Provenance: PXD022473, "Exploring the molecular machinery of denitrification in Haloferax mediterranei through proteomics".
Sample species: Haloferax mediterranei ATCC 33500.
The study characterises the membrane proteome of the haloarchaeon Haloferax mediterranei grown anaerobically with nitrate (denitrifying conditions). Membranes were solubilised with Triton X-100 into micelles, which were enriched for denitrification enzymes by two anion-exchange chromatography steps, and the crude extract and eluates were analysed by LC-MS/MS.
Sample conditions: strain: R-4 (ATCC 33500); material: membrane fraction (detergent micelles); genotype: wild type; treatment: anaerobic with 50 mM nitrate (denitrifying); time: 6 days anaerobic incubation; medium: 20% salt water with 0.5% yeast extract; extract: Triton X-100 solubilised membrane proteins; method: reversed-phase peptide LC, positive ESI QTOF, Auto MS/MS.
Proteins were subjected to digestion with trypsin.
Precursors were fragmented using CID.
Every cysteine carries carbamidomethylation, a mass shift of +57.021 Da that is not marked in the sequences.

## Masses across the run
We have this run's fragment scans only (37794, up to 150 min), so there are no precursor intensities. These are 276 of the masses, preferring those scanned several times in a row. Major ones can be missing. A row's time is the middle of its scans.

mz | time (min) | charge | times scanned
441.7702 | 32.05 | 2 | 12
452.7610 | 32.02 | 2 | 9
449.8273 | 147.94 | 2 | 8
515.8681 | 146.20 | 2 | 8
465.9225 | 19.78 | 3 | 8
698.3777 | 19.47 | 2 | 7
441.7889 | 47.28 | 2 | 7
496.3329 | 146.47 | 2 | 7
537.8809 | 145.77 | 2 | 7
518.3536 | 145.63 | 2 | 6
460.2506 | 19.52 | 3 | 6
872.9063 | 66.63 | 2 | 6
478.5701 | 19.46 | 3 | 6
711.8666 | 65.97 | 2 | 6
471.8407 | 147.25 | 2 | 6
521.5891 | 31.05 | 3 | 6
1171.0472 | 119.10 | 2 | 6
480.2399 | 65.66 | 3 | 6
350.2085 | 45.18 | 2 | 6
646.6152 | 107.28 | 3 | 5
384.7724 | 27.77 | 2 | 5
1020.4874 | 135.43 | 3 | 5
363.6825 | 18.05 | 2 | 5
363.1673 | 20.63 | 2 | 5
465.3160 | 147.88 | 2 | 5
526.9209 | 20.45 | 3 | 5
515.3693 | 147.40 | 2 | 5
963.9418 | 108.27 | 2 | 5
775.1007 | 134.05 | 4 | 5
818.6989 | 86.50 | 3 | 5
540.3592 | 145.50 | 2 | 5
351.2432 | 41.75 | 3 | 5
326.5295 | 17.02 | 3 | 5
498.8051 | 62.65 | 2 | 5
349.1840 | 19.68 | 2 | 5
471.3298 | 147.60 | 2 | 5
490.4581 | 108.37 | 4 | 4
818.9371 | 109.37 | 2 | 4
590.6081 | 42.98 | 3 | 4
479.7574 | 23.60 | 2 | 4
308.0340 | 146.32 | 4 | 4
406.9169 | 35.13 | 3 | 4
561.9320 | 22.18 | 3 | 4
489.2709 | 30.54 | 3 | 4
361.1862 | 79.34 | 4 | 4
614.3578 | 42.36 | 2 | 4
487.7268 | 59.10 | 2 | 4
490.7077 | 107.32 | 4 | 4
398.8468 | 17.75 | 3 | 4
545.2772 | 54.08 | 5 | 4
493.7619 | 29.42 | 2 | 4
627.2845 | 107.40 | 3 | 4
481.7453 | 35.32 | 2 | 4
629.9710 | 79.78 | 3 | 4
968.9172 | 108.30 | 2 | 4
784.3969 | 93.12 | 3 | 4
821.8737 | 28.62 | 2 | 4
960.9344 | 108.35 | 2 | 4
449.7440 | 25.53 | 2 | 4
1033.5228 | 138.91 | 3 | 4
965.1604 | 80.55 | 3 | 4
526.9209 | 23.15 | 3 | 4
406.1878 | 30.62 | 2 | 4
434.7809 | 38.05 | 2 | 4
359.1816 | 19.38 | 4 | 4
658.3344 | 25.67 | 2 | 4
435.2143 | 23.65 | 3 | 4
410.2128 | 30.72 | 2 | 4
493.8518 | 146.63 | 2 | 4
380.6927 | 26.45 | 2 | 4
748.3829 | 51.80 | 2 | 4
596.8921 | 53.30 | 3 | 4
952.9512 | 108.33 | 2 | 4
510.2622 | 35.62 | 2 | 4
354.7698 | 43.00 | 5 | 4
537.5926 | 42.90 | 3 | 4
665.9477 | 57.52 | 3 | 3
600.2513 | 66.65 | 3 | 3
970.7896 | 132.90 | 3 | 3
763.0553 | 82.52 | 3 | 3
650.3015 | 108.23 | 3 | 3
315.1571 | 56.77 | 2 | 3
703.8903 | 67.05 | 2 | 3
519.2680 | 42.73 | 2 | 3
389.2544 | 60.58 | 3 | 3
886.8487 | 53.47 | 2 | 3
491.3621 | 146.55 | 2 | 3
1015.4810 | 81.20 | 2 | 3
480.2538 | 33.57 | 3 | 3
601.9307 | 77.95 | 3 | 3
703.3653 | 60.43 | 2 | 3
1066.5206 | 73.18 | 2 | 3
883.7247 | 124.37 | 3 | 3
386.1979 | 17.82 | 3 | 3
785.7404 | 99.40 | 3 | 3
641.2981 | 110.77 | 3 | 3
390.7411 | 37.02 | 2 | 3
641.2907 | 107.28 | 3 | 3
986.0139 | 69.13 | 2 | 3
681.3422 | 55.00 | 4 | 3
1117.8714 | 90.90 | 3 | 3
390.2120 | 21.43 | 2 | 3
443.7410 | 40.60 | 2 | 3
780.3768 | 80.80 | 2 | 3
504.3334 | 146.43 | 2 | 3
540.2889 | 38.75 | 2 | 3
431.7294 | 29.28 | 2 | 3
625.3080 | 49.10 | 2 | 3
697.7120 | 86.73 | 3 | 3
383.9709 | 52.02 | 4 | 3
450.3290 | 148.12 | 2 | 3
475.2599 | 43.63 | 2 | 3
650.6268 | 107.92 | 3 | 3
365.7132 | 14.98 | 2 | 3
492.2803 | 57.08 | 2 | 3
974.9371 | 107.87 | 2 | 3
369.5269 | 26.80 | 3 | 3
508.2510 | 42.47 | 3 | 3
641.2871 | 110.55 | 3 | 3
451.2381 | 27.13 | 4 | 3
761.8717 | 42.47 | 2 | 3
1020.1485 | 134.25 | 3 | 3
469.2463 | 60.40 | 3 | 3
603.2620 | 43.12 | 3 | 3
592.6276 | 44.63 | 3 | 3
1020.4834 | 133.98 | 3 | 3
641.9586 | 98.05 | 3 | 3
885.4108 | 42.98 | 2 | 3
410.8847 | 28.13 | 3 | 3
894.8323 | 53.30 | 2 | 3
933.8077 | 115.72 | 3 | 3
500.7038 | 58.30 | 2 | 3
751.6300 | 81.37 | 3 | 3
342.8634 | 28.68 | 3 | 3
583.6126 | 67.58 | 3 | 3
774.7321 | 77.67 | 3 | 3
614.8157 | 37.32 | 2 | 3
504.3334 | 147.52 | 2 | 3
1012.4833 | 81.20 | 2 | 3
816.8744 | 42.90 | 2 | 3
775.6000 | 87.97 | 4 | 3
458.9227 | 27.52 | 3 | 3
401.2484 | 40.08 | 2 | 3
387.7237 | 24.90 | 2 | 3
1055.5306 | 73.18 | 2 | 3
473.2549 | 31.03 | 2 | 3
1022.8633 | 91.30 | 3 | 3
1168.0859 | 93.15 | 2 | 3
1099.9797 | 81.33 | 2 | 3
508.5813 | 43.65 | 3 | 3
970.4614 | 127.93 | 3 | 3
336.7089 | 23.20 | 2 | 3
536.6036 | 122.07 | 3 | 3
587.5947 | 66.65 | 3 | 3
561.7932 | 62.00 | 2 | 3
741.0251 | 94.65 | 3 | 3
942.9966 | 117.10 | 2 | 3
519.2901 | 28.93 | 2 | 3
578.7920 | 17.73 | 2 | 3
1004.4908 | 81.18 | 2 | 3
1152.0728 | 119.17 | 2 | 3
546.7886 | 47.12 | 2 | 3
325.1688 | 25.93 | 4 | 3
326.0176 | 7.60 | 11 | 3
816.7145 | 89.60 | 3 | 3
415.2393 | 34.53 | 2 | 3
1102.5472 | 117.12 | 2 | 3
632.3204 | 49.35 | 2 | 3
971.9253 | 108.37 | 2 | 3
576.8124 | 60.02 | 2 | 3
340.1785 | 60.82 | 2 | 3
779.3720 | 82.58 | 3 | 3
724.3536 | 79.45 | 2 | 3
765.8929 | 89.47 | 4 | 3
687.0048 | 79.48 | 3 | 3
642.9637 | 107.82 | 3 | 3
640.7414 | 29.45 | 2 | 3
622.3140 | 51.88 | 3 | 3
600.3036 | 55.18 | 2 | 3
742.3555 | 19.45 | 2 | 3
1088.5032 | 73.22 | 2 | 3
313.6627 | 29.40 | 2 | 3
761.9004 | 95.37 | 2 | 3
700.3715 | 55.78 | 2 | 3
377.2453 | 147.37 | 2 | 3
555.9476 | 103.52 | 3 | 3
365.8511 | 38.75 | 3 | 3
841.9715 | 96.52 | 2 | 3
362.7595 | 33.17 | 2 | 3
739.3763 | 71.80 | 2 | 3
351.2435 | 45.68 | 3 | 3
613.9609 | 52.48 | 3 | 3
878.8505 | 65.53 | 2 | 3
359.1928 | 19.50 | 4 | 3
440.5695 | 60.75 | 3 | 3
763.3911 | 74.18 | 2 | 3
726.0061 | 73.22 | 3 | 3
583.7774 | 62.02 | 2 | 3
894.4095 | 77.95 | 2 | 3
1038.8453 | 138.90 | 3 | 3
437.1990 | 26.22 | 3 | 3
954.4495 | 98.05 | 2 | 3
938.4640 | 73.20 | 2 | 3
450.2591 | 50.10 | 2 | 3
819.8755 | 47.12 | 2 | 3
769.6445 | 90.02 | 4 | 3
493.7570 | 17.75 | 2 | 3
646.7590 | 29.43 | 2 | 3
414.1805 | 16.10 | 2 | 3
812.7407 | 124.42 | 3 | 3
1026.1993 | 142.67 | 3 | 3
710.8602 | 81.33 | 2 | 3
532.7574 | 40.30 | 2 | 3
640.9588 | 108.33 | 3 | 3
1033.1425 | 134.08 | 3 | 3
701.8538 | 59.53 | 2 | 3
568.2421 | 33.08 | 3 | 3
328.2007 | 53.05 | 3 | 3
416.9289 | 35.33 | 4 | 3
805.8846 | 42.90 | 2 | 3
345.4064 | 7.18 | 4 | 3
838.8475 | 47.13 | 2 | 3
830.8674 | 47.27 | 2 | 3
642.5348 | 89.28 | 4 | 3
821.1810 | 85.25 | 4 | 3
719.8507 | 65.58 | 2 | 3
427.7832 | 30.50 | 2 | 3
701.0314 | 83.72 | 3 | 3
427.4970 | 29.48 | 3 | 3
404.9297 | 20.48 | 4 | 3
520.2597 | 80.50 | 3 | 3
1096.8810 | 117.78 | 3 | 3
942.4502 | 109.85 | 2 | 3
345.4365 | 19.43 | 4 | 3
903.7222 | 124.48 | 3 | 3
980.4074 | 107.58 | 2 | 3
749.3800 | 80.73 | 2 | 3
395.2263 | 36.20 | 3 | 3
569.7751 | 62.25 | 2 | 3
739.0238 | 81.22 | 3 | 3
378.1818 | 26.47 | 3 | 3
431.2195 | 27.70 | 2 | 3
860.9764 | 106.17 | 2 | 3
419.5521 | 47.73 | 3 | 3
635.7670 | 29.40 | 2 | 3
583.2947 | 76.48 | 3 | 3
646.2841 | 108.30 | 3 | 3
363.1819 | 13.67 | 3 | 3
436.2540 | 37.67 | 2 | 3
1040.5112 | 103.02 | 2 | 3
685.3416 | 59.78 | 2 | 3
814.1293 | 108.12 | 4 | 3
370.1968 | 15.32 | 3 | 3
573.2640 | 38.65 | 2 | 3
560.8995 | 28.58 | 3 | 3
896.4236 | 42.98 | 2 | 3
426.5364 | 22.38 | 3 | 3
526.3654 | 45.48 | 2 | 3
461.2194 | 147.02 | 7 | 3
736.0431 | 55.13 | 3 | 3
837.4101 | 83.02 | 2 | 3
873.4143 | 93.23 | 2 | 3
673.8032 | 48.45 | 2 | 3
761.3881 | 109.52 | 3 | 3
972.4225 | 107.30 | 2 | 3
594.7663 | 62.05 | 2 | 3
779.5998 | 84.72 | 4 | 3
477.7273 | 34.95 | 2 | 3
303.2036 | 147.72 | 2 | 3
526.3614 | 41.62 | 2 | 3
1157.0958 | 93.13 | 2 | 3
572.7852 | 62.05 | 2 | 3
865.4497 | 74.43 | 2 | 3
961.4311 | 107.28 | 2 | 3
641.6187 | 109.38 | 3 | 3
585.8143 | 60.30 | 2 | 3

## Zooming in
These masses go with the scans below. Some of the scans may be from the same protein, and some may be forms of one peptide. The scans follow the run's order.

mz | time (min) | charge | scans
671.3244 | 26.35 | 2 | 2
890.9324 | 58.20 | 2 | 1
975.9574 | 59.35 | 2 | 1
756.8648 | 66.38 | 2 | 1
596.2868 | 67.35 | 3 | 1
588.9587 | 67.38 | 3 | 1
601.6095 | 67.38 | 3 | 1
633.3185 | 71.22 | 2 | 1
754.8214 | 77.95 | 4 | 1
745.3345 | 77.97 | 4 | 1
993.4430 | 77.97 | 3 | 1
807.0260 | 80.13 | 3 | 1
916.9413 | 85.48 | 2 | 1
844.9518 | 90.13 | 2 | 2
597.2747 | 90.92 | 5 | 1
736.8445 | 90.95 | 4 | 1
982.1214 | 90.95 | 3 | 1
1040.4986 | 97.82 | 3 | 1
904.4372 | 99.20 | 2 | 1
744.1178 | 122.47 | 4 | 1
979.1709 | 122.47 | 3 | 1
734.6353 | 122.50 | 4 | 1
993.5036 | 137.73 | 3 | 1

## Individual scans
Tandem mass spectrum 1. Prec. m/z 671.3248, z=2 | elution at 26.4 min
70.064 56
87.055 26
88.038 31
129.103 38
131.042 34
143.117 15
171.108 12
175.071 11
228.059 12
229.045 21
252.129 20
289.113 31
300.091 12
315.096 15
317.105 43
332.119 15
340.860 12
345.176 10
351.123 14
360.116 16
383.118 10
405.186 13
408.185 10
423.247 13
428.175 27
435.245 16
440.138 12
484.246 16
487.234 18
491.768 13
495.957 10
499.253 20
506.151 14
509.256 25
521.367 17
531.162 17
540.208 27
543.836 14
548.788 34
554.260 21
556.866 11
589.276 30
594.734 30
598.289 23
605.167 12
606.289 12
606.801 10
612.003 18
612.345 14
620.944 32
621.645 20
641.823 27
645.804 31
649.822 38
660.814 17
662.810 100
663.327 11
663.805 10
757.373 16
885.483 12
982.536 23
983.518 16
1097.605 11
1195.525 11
Fragment matches: y4 at 499.253, y5 +L at 612.345, y8 +TAT at 885.483, y9 +P at 982.536, y9 2+ at 491.768, y10 2+ +N at 548.788, b3 +[Carbamyl]-SDN at 360.116, b11 at 1195.525, y1-H2O at 129.103, y3-NH3 at 345.176, b2-H2O at 228.059, b4-NH3 at 440.138, b5-H2O at 540.208, b11-H2O 2+ at 589.276, a3 at 332.119, prec-NH3 2+ at 662.810, internal-DNPT at 428.175, imm P at 70.064, imm N at 87.055, imm D at 88.038
Hits:
1) [Carbamyl]-SDNPTATLHTNK, 80%
2) other, 20%

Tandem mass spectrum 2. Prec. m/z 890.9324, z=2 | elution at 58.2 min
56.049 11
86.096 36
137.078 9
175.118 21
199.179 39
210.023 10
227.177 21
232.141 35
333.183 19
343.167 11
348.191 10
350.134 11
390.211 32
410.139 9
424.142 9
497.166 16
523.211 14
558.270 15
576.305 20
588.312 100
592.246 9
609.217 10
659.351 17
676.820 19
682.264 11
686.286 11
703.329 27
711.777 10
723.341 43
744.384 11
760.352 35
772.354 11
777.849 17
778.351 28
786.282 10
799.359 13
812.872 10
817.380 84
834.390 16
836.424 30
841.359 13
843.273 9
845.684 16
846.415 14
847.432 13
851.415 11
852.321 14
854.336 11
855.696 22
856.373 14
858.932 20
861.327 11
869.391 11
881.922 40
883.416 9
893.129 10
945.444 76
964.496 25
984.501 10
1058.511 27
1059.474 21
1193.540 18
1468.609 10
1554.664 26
Fragment matches: y1 +R at 175.118, y2 +G at 232.141, y3 +T at 333.183, y4 +G at 390.211, y6 +PT at 588.312, y7 +D at 703.329, y8 +G at 760.352, y9 +G at 817.380, y10 +Q at 945.444, y11 +I at 1058.511, y13 2+ +FM[Oxidation] at 676.820, y15 +SD at 1554.664, y15 2+ at 777.849, y16 2+ +I at 834.390, b2 +II at 227.177, b5 +SDF at 576.305, b6 +M[Oxidation] at 723.341, b7 +I at 836.424, b8 +Q at 964.496, b11 +GGD at 1193.540, y9-H2O at 799.359, a2 at 199.179, prec-CH4SO 2+ at 858.932, prec-H2O 2+ at 881.922, internal-SDF at 350.134, internal-DFM[Oxidation] at 410.139, imm L/I at 86.096, y15 2+ isotope at 778.351
Hits:
1) IISDFM[Oxidation]IQGGDPTGTGR, 99%

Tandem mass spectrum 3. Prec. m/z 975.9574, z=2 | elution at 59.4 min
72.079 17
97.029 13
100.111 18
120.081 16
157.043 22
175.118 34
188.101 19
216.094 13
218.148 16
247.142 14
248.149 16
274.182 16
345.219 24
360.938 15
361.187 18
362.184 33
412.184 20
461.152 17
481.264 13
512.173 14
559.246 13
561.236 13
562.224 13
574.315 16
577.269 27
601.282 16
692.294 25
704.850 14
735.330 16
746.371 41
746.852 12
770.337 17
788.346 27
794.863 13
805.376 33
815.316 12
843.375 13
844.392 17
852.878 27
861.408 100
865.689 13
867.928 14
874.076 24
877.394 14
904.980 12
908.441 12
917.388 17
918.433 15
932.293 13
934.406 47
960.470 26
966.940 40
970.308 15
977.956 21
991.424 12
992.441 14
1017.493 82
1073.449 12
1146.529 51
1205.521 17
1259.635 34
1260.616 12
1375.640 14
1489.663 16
Fragment matches: y1 +R at 175.118, y2 +V at 274.182, y3 +A at 345.219, y5 +TQ at 574.315, y7 +GD at 746.371, y8 +D at 861.408, y9 +V at 960.470, y10 +G at 1017.493, y11 +E at 1146.529, y12 +L at 1259.635, y14 +DD at 1489.663, y16 2+ +NT at 852.878, b2 +VF at 247.142, b3 +N at 361.187, b5 +TD at 577.269, b6 +D at 692.294, b7 +L at 805.376, b8 +E at 934.406, b9 +G at 991.424, b11 +VD at 1205.521, y8-H2O at 843.375, y8-NH3 at 844.392, b5-H2O at 559.246, b7-NH3 at 788.346, b8-NH3 at 917.388, b10-NH3 at 1073.449, prec-H2O 2+ at 966.940, internal-NT-CO at 188.101, internal-NT at 216.094, imm V at 72.079, imm F at 120.081
Hits:
1) VFNTDDLEGVDGDTQAVR, 99%

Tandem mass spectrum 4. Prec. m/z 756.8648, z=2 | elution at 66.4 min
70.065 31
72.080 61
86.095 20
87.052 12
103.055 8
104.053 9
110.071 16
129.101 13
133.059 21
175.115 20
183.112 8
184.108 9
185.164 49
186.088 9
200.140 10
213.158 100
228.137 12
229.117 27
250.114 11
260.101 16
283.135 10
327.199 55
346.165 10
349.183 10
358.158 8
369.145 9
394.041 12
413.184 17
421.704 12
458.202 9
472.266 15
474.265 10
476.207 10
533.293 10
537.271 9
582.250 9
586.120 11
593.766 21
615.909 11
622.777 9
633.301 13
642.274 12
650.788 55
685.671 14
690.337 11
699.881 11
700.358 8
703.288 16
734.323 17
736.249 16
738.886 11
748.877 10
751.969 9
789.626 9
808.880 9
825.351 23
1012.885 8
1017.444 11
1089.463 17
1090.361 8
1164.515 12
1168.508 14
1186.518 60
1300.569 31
Fragment matches: y1 +N at 133.059, y7 at 825.351, y9 +TY at 1089.463, y10 +P at 1186.518, y11 +N at 1300.569, b2 +VL at 213.158, b3 +N at 327.199, y10-H2O at 1168.508, a2 at 185.164, internal-VE at 229.117, internal-NPTY at 476.207, imm P at 70.065, imm V at 72.080, imm L/I at 86.095
Hits:
1) VLNPTYVEVEVDN with a sodium ion in place of a proton (+21.982 Da); the site is not settled, 90%

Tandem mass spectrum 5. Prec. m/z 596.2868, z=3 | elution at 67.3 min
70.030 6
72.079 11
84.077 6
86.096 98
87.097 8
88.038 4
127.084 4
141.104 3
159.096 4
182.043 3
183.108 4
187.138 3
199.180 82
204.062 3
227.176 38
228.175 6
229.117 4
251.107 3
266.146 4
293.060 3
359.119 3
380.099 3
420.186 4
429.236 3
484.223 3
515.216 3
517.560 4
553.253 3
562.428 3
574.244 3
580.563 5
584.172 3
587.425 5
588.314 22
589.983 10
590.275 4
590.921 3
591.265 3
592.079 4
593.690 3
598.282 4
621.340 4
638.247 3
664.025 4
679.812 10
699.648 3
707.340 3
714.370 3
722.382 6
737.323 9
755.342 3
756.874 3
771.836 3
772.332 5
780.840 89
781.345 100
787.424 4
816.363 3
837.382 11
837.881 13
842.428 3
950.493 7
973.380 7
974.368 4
Relative to scan 2, this peptide measures about 5.99 Da heavier. Shared peaks include scan 2's b2 and y6. Moved by the same mass, divided by the ion's charge: that scan's y13 2+ to 679.812, y15 2+ to 780.840, y16 2+ to 837.382.
Fragment matches: y6 at 588.314, y9 2+ +GGD[Cation:Na] at 420.186, y13 2+ at 679.812, y14 2+ +D at 737.323, y15 2+ +S at 780.840, y16 2+ +I at 837.382, b2 +II at 227.176, b4 +SD at 429.236, b6 +FM at 707.340, y15-H2O 2+ at 771.836, y15-NH3 2+ at 772.332, a2 at 199.180, prec-H2O 3+ at 590.275, imm L/I at 86.096, y15 2+ isotope at 781.345, y16 2+ isotope at 837.881
Hits:
1) IISDFMIQGGDPTGTGR + a sodium ion in place of a proton (+21.982 Da) (site open), 90%

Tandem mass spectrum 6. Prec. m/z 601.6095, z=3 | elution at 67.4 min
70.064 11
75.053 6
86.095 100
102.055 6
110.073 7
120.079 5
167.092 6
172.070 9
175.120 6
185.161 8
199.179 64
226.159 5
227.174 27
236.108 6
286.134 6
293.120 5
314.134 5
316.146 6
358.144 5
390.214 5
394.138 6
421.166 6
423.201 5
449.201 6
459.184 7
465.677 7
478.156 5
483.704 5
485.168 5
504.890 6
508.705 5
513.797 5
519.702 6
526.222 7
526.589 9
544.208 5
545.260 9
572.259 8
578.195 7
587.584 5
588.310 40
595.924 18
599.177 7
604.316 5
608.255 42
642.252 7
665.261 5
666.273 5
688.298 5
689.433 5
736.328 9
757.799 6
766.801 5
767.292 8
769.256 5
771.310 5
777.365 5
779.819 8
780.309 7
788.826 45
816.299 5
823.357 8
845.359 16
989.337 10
Fragment matches: y1 +R at 175.120, y4 +GTG at 390.214, y6 +PT at 588.310, y15 2+ at 788.826, y15 3+ at 526.222, y16 2+ +I at 845.359, b2 +II at 227.174, y8-H2O at 780.309, y15-H2O 2+ at 779.819, a2 at 199.179, prec-NH3 3+ at 595.924, imm P at 70.064, imm L/I at 86.095, imm F at 120.079
Hits:
1) IISDFMIQGGDPTGTGR plus a calcium ion in place of two protons (+37.947 Da), site not determined, 30%
2) other, 70%

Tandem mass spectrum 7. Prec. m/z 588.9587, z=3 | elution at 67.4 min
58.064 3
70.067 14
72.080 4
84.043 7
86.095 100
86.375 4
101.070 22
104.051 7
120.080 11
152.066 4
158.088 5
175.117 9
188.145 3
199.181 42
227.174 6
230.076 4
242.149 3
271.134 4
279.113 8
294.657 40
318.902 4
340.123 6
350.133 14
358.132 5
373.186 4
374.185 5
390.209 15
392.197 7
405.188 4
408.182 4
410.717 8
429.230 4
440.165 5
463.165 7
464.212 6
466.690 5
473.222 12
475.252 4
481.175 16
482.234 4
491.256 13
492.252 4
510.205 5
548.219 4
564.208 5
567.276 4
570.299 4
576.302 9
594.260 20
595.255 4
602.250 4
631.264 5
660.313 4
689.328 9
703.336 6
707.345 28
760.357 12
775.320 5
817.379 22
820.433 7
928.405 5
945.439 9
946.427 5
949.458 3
Compared with scan 2, this peptide measures about 16.00 Da lighter. Shared peaks include that scan's b2, b5, y1, y4, y7, y8, y9 and y10. Shifted by that mass: that scan's b6 to 707.345, b7 to 820.433.
Fragment matches: y1 +R at 175.117, y4 +GTG at 390.209, y5 +T at 491.256, y6 2+ +P at 294.657, y7 +D at 703.336, y8 +G at 760.357, y9 +G at 817.379, y10 +Q at 945.439, y10 2+ at 473.222, b2 +II at 227.174, b4 +SD at 429.230, b5 +F at 576.302, b6 +M at 707.345, b7 +I at 820.433, y4-NH3 at 373.186, y6-H2O at 570.299, y10-NH3 at 928.405, y10-H2O 2+ at 464.212, y13-NH3 2+ at 660.313, b6-H2O at 689.328, a2 at 199.181, internal-GGD at 230.076, internal-IQ at 242.149, internal-FM at 279.113, internal-SDF at 350.133, internal-FMI at 392.197, internal-SDFM at 481.175, imm P at 70.067, imm Q-NH3 at 84.043, imm L/I at 86.095, imm Q at 101.070, imm M at 104.051, imm F at 120.080
Hits:
1) IISDFMIQGGDPTGTGR, 99%

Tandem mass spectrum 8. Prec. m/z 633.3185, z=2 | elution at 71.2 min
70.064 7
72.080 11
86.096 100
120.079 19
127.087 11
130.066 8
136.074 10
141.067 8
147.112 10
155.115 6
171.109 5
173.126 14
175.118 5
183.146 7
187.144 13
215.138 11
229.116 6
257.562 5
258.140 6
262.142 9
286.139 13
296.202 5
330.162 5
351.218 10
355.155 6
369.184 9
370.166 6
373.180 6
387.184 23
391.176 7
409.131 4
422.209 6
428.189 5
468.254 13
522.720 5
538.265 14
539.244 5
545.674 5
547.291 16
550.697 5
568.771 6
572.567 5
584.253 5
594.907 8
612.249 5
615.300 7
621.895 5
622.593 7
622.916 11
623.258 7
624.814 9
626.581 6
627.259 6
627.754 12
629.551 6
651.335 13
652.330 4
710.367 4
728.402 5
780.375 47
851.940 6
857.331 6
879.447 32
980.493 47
Fragment matches: y1 +K at 147.112, y2 +D at 262.142, y3 +E at 391.176, y5 +LF at 651.335, y6 +E at 780.375, y7 +V at 879.447, y8 +T at 980.493, y9 2+ +I at 547.291, b3 +GDI at 286.139, b4 +T at 387.184, b6 +VE at 615.300, b7-H2O at 710.367, a3 at 258.140, internal-IT-CO at 187.144, internal-IT at 215.138, internal-DI at 229.116, internal-DIT at 330.162, imm V at 72.080, imm L/I at 86.096, imm F at 120.079
Hits:
1) GDITVELFEDK, 99%

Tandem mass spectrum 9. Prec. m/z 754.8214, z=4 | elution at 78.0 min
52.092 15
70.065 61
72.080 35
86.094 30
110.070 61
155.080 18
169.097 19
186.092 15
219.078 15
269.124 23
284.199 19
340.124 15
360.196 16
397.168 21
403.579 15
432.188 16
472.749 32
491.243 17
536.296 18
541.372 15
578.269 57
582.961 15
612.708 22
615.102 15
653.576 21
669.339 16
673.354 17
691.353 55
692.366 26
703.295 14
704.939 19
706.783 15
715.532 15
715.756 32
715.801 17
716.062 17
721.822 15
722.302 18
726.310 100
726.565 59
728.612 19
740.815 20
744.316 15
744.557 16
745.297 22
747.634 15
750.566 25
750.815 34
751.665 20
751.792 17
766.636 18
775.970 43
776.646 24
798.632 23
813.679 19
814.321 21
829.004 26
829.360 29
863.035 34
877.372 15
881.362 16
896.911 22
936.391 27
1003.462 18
Fragment matches: y3 +ANR at 360.196, y4 +M at 491.243, y5 +S at 578.269, y6 +L at 691.353, y9 2+ +PGV at 472.749, y17 2+ at 896.911, b4 at 269.124, b5 +Y at 432.188, b22 3+ at 775.970, b23 3+ +L at 813.679, y6-H2O at 673.354, b13-H2O 2+ at 715.756, prec-NH3 4+ at 750.566, internal-HSD at 340.124, imm P at 70.065, imm V at 72.080, imm L/I at 86.094, imm H at 110.070, prec-NH3 4+ isotope at 750.815
Hits:
1) GGPGYTFDDEFHSDLSHDGPGVLSMANR and a calcium ion in place of two protons (+37.947 Da), position not fixed by the fragments, 40%
2) other, 60%

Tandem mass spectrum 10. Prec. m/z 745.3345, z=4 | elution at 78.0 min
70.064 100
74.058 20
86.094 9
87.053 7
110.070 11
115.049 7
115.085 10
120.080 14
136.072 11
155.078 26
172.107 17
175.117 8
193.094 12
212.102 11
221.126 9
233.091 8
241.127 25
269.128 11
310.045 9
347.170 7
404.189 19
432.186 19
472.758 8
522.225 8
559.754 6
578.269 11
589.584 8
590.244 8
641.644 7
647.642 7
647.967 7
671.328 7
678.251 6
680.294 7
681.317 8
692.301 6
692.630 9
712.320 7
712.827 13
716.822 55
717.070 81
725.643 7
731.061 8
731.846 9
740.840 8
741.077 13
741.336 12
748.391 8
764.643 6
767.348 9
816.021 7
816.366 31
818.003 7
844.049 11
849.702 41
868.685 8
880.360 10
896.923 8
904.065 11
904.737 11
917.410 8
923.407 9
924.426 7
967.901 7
Fragment matches: y1 +R at 175.117, y5 at 578.269, y9 2+ at 472.758, y17 2+ at 896.923, y22 3+ at 816.021, y23 3+ +T at 849.702, y24 3+ +Y at 904.065, y26 4+ +PG at 716.822, b2 +GG at 115.049, b3 +P at 212.102, b4 +G at 269.128, b5 +Y at 432.186, b7 +TF at 680.294, a4 at 241.127, a5 at 404.189, prec-H2O 4+ at 740.840, prec-NH3 4+ at 741.077, imm P at 70.064, imm L/I at 86.094, imm H at 110.070, imm F at 120.080, y26 4+ isotope at 717.070
Hits:
1) GGPGYTFDDEFHSDLSHDGPGVLSMANR, 90%

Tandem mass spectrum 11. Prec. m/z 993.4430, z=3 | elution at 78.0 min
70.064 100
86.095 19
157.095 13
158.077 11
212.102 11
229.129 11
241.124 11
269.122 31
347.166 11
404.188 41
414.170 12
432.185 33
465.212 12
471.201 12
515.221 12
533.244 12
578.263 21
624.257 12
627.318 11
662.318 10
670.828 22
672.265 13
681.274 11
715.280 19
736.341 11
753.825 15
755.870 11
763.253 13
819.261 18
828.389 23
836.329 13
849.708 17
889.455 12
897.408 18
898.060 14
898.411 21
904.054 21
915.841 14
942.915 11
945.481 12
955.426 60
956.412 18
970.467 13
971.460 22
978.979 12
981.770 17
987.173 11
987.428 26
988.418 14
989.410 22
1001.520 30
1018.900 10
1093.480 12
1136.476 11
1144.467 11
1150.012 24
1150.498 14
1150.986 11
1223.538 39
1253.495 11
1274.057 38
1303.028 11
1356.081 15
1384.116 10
Same neutral mass as scan 10, at another charge and at about the same time. Recurring here: that scan's b3, b4, b5 and y5.
Fragment matches: y5 at 578.263, y10 at 1001.520, y12 2+ +HD at 627.318, y13 2+ +S at 670.828, y16 2+ +SDL at 828.389, y18 2+ +FH at 970.467, y21 2+ +DDE at 1150.012, y22 2+ +F at 1223.538, y23 2+ +T at 1274.057, y25 2+ +GY at 1384.116, y26 3+ +P at 955.426, b3 +GGP at 212.102, b4 +G at 269.122, b5 +Y at 432.185, b6 +T at 533.244, b18 2+ at 989.410, b22 2+ at 1144.467, y13-NH3 2+ at 662.318, b5-H2O at 414.170, b6-H2O at 515.221, prec-H2O 3+ at 987.428, internal-GV at 157.095, imm P at 70.064, imm L/I at 86.095
Hits:
1) GGPGYTFDDEFHSDLSHDGPGVLSMANR, 90%

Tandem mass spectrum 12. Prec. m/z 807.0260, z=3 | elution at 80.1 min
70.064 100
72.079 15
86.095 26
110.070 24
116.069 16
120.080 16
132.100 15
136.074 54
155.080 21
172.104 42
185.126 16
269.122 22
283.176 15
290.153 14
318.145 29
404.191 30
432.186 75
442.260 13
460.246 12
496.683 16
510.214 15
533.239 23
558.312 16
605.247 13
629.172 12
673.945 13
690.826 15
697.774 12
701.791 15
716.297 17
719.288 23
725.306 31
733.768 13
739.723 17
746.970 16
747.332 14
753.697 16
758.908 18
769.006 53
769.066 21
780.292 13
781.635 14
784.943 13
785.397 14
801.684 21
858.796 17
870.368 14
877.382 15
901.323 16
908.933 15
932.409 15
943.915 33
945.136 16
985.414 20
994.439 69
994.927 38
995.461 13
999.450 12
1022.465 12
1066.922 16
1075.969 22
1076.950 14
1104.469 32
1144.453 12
Relative to scan 11, the neutral mass is about 559.25 Da lighter. Recurring here: scan 11's b4, b5, b6 and b22 2+. Shifted by that mass, divided by the ion's charge: scan 11's y10 to 442.260 (y5 here), y18 2+ to 690.826 (y13 2+ here), y21 2+ to 870.368 (y16 2+ here), y22 2+ to 943.915 (y17 2+ here), y23 2+ to 994.439 (y18 2+ here).
Fragment matches: y1 +L at 132.100, y5 at 442.260, y13 2+ at 690.826, y16 2+ +DDE at 870.368, y17 2+ +F at 943.915, y18 2+ +T at 994.439, y19 2+ +Y at 1075.969, y20 2+ +G at 1104.469, y21 3+ +P at 769.006, b4 at 269.122, b5 +Y at 432.186, b6 +T at 533.239, b22 2+ at 1144.453, y18-H2O 2+ at 985.414, a5 at 404.191, internal-GP at 155.080, internal-PGY at 318.145, imm P at 70.064, imm V at 72.079, imm L/I at 86.095, imm H at 110.070, imm F at 120.080, imm Y at 136.074
Hits:
1) GGPGYTFDDEFHSDLSHDGPGVL, 80%
2) other, 20%

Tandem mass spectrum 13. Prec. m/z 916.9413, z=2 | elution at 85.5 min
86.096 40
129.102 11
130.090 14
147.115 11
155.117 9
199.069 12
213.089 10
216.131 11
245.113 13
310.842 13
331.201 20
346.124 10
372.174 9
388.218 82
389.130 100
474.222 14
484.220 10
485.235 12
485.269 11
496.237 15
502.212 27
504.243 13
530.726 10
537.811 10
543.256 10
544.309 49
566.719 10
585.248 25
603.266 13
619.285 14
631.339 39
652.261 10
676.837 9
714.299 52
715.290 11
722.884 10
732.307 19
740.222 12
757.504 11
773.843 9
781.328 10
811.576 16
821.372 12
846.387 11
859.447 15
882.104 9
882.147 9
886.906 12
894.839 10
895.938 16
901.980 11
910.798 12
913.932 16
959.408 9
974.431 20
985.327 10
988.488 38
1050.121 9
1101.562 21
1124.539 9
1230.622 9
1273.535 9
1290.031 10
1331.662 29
Fragment matches: y1 +K at 147.115, y3 +PS at 331.201, y4 +G at 388.218, y6 +GV at 544.309, y7 +S at 631.339, y9 +DI at 859.447, y10 +E at 988.488, y11 +L at 1101.562, y12 +E at 1230.622, y13 +T at 1331.662, y14 2+ +I at 722.884, b3 +[Carbamyl]-SEE at 389.130, b4 +I at 502.212, b5 +T at 603.266, b6 +E at 732.307, b8 +LE at 974.431, y1-H2O at 129.102, y2-H2O at 216.131, b5-H2O at 585.248, b6-H2O at 714.299, a4 at 474.222, internal-EEI at 372.174, imm L/I at 86.096
Hits:
1) [Carbamyl]-SEEITELEDISGVGPSK, 85%
2) other, 15%

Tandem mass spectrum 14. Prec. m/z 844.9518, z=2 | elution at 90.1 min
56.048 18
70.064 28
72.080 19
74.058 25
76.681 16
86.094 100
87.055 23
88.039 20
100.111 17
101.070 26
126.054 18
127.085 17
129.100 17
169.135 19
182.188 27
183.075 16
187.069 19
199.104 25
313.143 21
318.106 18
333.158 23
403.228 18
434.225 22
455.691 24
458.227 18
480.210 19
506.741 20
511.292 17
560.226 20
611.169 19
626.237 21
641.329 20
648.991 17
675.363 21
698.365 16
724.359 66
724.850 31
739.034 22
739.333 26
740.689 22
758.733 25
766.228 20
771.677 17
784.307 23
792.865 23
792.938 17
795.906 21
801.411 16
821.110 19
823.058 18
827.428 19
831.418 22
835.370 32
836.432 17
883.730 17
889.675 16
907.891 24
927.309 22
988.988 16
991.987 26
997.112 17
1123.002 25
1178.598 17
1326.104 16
Fragment matches: y4 at 434.225, y7 +GLA at 675.363, y11 at 1178.598, b5 at 511.292, a2 at 169.135, prec-NH3 2+ at 836.432, imm P at 70.064, imm V at 72.080, imm L/I at 86.094, imm N at 87.055
Hits:
1) VPNTVENFIGLATGEK, 60%
2) other, 40%

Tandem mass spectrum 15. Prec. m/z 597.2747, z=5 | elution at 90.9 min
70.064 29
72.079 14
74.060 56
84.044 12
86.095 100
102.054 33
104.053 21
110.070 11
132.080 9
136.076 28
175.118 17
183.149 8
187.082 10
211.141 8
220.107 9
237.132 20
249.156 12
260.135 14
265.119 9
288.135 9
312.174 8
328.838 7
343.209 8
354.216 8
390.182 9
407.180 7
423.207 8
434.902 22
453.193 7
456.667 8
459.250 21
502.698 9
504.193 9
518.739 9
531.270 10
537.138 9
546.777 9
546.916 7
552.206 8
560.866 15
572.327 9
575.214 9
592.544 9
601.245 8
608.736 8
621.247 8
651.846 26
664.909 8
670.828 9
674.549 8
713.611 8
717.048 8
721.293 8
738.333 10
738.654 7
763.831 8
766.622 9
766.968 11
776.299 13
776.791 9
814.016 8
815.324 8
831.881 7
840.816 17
Fragment matches: y1 +R at 175.118, y2 +H at 312.174, y3 +F at 459.250, y4 +L at 572.327, y5 2+ +I at 343.209, y8 2+ +YED at 546.777, y10 2+ +PL at 651.846, y10 3+ at 434.902, b2 +TW at 288.135, b13 2+ at 776.299, b14 2+ +E at 840.816, a1 at 74.060, a2 at 260.135, internal-PL-CO at 183.149, internal-PL at 211.141, internal-VH at 237.132, imm P at 70.064, imm V at 72.079, imm E-H2O at 84.044, imm L/I at 86.095, imm E at 102.054, imm M at 104.053, imm H at 110.070, imm Y at 136.076
Hits:
1) TWVHPETDETM[Oxidation]EGEPLYEDILFHR plus a sodium ion in place of a proton (+21.982 Da), site not determined, 40%
2) other, 60%

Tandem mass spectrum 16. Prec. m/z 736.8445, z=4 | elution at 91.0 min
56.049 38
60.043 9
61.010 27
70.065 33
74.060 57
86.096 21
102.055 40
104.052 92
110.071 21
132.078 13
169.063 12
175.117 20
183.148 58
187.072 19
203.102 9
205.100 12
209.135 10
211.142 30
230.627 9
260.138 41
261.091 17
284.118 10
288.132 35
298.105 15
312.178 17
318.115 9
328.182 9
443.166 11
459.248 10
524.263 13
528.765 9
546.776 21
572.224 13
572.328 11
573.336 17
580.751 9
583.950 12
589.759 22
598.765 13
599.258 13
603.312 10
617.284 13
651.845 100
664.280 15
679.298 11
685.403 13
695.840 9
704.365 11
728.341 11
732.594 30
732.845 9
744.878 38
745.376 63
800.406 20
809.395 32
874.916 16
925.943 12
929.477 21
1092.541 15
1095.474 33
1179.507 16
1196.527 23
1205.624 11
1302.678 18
Fragment matches: y1 +R at 175.117, y2 +H at 312.178, y3 +F at 459.248, y4 +L at 572.328, y5 +I at 685.403, y7 +ED at 929.477, y8 +Y at 1092.541, y8 2+ at 546.776, y9 +L at 1205.624, y9 2+ at 603.312, y10 +P at 1302.678, y10 2+ at 651.845, y12 2+ +GE at 744.878, y13 2+ +E at 809.395, y14 2+ +M at 874.916, b2 +TW at 288.132, b4 +VH at 524.263, b9 at 1095.474, b10 +T at 1196.527, b10 2+ at 598.765, b11 2+ +M at 664.280, y13-H2O 2+ at 800.406, b10-H2O 2+ at 589.759, a1 at 74.060, a2 at 260.138, prec-NH3 4+ at 732.594, internal-PL-CO at 183.148, internal-EG at 187.072, internal-PL at 211.142, internal-ME at 261.091, imm P at 70.065, imm L/I at 86.096, imm E at 102.055, imm M at 104.052, imm H at 110.071, prec-NH3 4+ isotope at 732.845, y12 2+ isotope at 745.376
Hits:
1) TWVHPETDETMEGEPLYEDILFHR, 99%

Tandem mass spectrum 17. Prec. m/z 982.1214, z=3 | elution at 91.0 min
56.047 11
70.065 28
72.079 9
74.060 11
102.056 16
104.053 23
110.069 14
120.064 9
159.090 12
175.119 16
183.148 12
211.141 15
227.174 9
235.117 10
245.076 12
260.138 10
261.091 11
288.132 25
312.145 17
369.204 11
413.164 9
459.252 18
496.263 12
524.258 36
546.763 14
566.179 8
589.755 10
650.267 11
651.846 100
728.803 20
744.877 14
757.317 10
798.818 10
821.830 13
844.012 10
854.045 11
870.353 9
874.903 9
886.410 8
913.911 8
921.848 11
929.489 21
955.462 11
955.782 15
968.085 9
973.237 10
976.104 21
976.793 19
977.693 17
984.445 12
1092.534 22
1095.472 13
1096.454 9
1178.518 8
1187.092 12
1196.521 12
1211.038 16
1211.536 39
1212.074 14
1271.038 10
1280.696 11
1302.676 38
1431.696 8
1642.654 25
The same neutral mass as scan 16, in a different charge state and at about the same time. Recurring here: scan 16's y1, y3, y7, y8, y10, y10 2+, y12 2+ and y14 2+.
Fragment matches: y1 +R at 175.119, y3 +FH at 459.252, y7 at 929.489, y8 +Y at 1092.534, y10 +PL at 1302.676, y10 2+ at 651.846, y11 +E at 1431.696, y12 2+ +G at 744.877, y14 2+ +ME at 874.903, y20 2+ at 1211.038, y22 3+ +VH at 886.410, b2 +TW at 288.132, b4 +VH at 524.258, b9 at 1095.472, b10 +T at 1196.521, b12 2+ +ME at 728.803, b13 2+ +G at 757.317, b14 +E at 1642.654, b14 2+ at 821.830, b15 2+ +P at 870.353, y21-NH3 2+ at 1271.038, b10-H2O at 1178.518, b10-H2O 2+ at 589.755, a1 at 74.060, a2 at 260.138, a4 at 496.263, prec-H2O 3+ at 976.104, internal-IL at 227.174, internal-HP at 235.117, internal-DE at 245.076, internal-ME at 261.091, internal-EGEP at 413.164, imm P at 70.065, imm V at 72.079, imm M at 104.053, imm H at 110.069, imm W at 159.090, y20 2+ isotope at 1211.536
Hits:
1) TWVHPETDETMEGEPLYEDILFHR, 99%

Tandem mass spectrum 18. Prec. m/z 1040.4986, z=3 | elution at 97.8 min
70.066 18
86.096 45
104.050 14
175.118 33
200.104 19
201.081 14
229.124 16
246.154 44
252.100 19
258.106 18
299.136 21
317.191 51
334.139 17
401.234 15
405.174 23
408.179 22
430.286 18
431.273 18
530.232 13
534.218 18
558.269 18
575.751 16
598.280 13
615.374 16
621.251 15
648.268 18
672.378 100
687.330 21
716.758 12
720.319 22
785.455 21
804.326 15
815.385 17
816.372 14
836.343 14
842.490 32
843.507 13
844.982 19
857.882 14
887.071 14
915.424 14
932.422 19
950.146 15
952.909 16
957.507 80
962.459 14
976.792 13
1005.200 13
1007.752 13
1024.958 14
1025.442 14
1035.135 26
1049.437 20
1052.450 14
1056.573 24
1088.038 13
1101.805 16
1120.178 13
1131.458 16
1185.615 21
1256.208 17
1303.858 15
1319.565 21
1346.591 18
Fragment matches: y1 +R at 175.118, y2 +A at 246.154, y3 +A at 317.191, y7 at 672.378, y8 +I at 785.455, y9 +G at 842.490, y10 +D at 957.507, y11 +V at 1056.573, y12 +E at 1185.615, b3 +EAG at 258.106, b4 +F at 405.174, b5 +E at 534.218, b6 +S at 621.251, b7 +V at 720.319, b10 +DDV at 1049.437, b13 +QAA at 1319.565, y2-NH3 at 229.124, internal-QA at 200.104, internal-GFE at 334.139, imm L/I at 86.096
Hits:
1) EAGFESVDDVQAASQSELAEVDGIGNALAAR, 98%

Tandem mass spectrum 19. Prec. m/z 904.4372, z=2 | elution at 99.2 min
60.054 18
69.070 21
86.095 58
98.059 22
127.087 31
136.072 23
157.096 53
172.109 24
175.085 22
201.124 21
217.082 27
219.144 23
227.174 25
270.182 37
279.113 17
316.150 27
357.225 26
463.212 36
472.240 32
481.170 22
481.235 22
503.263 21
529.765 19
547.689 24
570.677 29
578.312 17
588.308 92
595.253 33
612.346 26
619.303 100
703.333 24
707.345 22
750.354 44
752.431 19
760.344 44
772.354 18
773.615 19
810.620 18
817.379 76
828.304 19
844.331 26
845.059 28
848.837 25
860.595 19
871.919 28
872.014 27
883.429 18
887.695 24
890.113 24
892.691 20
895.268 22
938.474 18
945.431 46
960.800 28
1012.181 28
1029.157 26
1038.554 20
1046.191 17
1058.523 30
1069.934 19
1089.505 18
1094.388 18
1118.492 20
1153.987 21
Against scan 7, the neutral mass is about 43.01 Da heavier. Shared peaks include scan 7's y7, y8, y9 and y10. Moved by the same mass: that scan's b2 to 270.182, b4 to 472.240, b5 to 619.303, b6 to 750.354.
Fragment matches: y6 at 588.308, y7 +D at 703.333, y8 +G at 760.344, y9 +G at 817.379, y10 +Q at 945.431, y11 +I at 1058.523, y11 2+ at 529.765, b1 +[Carbamyl]-I at 157.096, b2 +I at 270.182, b4 +SD at 472.240, b5 +F at 619.303, b6 +M at 750.354, internal-ISD at 316.150, internal-SDFM at 481.170, imm L/I at 86.095
Hits:
1) [Carbamyl]-IISDFMIQGGDPTGTGR, 90%

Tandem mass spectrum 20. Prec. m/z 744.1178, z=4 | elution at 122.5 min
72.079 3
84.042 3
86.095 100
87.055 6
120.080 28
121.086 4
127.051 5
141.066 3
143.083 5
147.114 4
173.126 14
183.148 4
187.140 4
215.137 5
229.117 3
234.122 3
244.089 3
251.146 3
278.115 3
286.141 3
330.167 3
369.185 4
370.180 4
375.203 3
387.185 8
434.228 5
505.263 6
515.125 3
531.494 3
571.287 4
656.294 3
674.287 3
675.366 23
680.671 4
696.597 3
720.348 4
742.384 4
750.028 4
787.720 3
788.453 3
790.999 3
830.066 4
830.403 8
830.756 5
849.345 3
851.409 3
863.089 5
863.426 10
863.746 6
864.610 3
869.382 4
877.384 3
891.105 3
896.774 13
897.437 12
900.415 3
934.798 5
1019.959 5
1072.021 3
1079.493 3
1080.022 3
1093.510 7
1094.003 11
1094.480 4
Fragment matches: y1 +K at 147.114, y4 +TGE at 434.228, y5 +A at 505.263, y7 +GL at 675.366, y8 +I at 788.453, y22 3+ at 830.066, y23 3+ +V at 863.089, y24 3+ +T at 896.774, b3 +GDI at 286.141, b4 +T at 387.185, b18 2+ at 1019.959, b19 2+ +F at 1093.510, internal-IT at 215.137, internal-DI at 229.117, internal-DIT at 330.167, internal-NFI at 375.203, imm V at 72.079, imm L/I at 86.095, imm N at 87.055, imm F at 120.080, y22 3+ isotope at 830.403, y23 3+ isotope at 863.426, b19 2+ isotope at 1094.003
Hits:
1) GDITVELFEDKVPNTVENFIGLATGEK + a calcium ion in place of two protons (+37.947 Da) (site open), 40%
2) other, 60%

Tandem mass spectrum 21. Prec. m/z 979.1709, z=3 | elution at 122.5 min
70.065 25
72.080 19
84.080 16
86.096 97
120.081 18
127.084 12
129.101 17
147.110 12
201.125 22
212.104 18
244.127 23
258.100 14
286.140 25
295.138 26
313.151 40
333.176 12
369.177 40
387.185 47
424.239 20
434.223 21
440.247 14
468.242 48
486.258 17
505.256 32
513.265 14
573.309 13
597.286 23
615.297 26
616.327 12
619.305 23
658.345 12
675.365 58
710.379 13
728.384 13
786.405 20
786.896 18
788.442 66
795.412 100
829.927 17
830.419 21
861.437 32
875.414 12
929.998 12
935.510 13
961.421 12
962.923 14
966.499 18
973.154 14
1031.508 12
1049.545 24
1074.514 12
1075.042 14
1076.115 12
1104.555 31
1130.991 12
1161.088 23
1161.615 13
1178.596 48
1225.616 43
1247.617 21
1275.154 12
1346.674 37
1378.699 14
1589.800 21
Relative to scan 8, the neutral mass is about 1669.87 Da heavier. Recurring here: scan 8's b3, b4, b6 and y1.
Fragment matches: y1 +K at 147.110, y3 +GE at 333.176, y4 +T at 434.223, y5 +A at 505.256, y7 +GL at 675.365, y8 +I at 788.442, y9 +F at 935.510, y10 +N at 1049.545, y11 +E at 1178.596, y13 +TV at 1378.699, y15 +PN at 1589.800, y15 2+ at 795.412, y18 2+ +DKV at 966.499, y20 2+ +FE at 1104.555, y21 2+ +L at 1161.088, y22 2+ +E at 1225.616, y23 2+ +V at 1275.154, b3 +GDI at 286.140, b4 +T at 387.185, b5 +V at 486.258, b6 +E at 615.297, b7 +L at 728.384, b11 at 1247.617, b12 +V at 1346.674, b15 2+ +PNT at 829.927, b19 2+ at 1074.514, y1-H2O at 129.101, y5-H2O 2+ at 244.127, y7-NH3 at 658.345, y15-H2O 2+ at 786.405, y15-NH3 2+ at 786.896, b4-H2O at 369.177, b5-H2O at 468.242, b6-H2O at 597.286, b7-H2O at 710.379, prec-H2O 3+ at 973.154, internal-PN at 212.104, internal-PNT-H2O at 295.138, internal-PNT at 313.151, internal-DKVP at 440.247, imm P at 70.065, imm V at 72.080, imm K-NH3 at 84.080, imm L/I at 86.096, imm F at 120.081
Hits:
1) GDITVELFEDKVPNTVENFIGLATGEK, 99%

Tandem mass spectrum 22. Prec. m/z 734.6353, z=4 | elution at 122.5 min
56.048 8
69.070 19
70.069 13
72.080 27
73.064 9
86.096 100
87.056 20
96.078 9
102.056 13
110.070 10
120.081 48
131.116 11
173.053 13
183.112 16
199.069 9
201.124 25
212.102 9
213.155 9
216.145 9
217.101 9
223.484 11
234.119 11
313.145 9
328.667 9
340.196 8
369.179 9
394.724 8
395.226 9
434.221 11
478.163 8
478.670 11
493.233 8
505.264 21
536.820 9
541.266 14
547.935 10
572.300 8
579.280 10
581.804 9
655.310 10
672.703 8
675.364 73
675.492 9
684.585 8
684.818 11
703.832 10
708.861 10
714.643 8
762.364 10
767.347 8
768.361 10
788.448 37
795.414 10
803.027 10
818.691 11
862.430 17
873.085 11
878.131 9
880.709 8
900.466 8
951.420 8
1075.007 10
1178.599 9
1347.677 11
The same neutral mass as scan 21, in a different charge state and at about the same time. Shared peaks include scan 21's y4, y5, y7, y8, y11 and y15 2+.
Fragment matches: y4 at 434.221, y5 +A at 505.264, y7 +GL at 675.364, y8 +I at 788.448, y8 2+ at 394.724, y11 +ENF at 1178.599, y15 2+ at 795.414, b2 +GD at 173.053, y17-NH3 2+ at 900.466, b4-H2O at 369.179, internal-TV-H2O at 183.112, internal-TV at 201.124, internal-PN at 212.102, imm V at 72.080, imm L/I at 86.096, imm N at 87.056, imm E at 102.056, imm F at 120.081
Hits:
1) GDITVELFEDKVPNTVENFIGLATGEK, 90%

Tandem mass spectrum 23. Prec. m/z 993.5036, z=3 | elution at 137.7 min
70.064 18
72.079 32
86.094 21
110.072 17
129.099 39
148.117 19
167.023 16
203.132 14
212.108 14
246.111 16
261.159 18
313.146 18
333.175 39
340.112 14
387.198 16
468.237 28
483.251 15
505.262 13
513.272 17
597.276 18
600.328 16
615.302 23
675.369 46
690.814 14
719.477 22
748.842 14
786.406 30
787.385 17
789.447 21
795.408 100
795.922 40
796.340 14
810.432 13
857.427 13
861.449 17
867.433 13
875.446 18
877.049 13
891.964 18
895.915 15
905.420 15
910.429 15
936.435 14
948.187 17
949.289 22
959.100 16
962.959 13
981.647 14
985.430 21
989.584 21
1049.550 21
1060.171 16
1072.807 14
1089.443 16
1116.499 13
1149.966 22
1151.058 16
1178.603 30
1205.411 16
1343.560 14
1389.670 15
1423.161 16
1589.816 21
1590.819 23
Fragment matches: y3 +GEK at 333.175, y5 +AT at 505.262, y7 +GL at 675.369, y10 +NFI at 1049.550, y11 +E at 1178.603, y15 at 1589.816, y15 2+ at 795.408, b6 at 615.302, b8 +LF at 875.446, b12 at 1389.670, y6-H2O at 600.328, y15-H2O 2+ at 786.406, b5-H2O at 468.237, b6-H2O at 597.276, b8-H2O at 857.427, b16-H2O 2+ at 891.964, internal-LF at 261.159, imm P at 70.064, imm V at 72.079, imm L/I at 86.094, y15 isotope at 1590.819
Hits:
1) GDITVELFEDK[Carbamyl]VPNTVENFIGLATGEK, 40%
2) other, 60%

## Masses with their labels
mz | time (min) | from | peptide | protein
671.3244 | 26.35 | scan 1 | [Carbamyl]-SDNPTATLHTNK (uncertain) | ppiB, if the peptide is right
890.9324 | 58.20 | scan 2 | IISDFM[Oxidation]IQGGDPTGTGR | ppiB
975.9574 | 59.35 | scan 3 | VFNTDDLEGVDGDTQAVR | rpl32
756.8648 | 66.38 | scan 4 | VLNPTYVEVEVDN with a sodium ion in place of a proton (+21.982 Da); the site is not settled | rpl32
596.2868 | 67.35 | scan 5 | IISDFMIQGGDPTGTGR and a sodium ion in place of a proton (+21.982 Da), position not fixed by the fragments | ppiB
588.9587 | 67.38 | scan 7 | IISDFMIQGGDPTGTGR | ppiB
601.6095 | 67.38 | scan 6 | IISDFMIQGGDPTGTGR, carrying a calcium ion in place of two protons (+37.947 Da) at an undetermined site (only a guess) | ppiB, if the peptide is right
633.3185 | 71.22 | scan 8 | GDITVELFEDK | ppiB
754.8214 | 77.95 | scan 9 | GGPGYTFDDEFHSDLSHDGPGVLSMANR plus a calcium ion in place of two protons (+37.947 Da), site not determined (only a guess) | ppiB, if the peptide is right
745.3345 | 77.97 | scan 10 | GGPGYTFDDEFHSDLSHDGPGVLSMANR | ppiB
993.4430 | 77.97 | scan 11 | GGPGYTFDDEFHSDLSHDGPGVLSMANR | ppiB
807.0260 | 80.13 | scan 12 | GGPGYTFDDEFHSDLSHDGPGVL (uncertain) | ppiB, if the peptide is right
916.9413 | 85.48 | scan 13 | [Carbamyl]-SEEITELEDISGVGPSK | rpl32
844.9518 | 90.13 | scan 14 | VPNTVENFIGLATGEK (uncertain) | ppiB, if the peptide is right
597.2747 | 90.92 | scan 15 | TWVHPETDETM[Oxidation]EGEPLYEDILFHR with a sodium ion in place of a proton (+21.982 Da) (unlocalised) (only a guess) | ppiB, if the peptide is right
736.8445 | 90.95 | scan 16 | TWVHPETDETMEGEPLYEDILFHR | ppiB
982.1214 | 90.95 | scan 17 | TWVHPETDETMEGEPLYEDILFHR | ppiB
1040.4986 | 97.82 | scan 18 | EAGFESVDDVQAASQSELAEVDGIGNALAAR | rpl32
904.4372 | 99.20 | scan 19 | [Carbamyl]-IISDFMIQGGDPTGTGR | ppiB
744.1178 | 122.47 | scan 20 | GDITVELFEDKVPNTVENFIGLATGEK and a calcium ion in place of two protons (+37.947 Da), position not fixed by the fragments (only a guess) | ppiB, if the peptide is right
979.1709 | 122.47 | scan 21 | GDITVELFEDKVPNTVENFIGLATGEK | ppiB
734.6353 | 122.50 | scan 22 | GDITVELFEDKVPNTVENFIGLATGEK | ppiB
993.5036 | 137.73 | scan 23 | GDITVELFEDK[Carbamyl]VPNTVENFIGLATGEK (only a guess) | ppiB, if the peptide is right

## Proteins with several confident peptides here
- Scans 2, 5, 7, 8, 10, 11, 16, 17, 19, 21 and 22: 5 peptides of peptidylprolyl isomerase (ppiB, I3R6V1). These scans cover residues 14-109 of its 172 residues. Scans 1, 6, 9, 12, 14, 15, 20 and 23 may belong here too.
- Scans 3, 4, 13 and 18: 4 peptides of Large ribosomal subunit protein eL32 (rpl32, I3R7P2). These scans cover residues 2-18, 24-54, 181-198 and 222-234 of its 234 residues.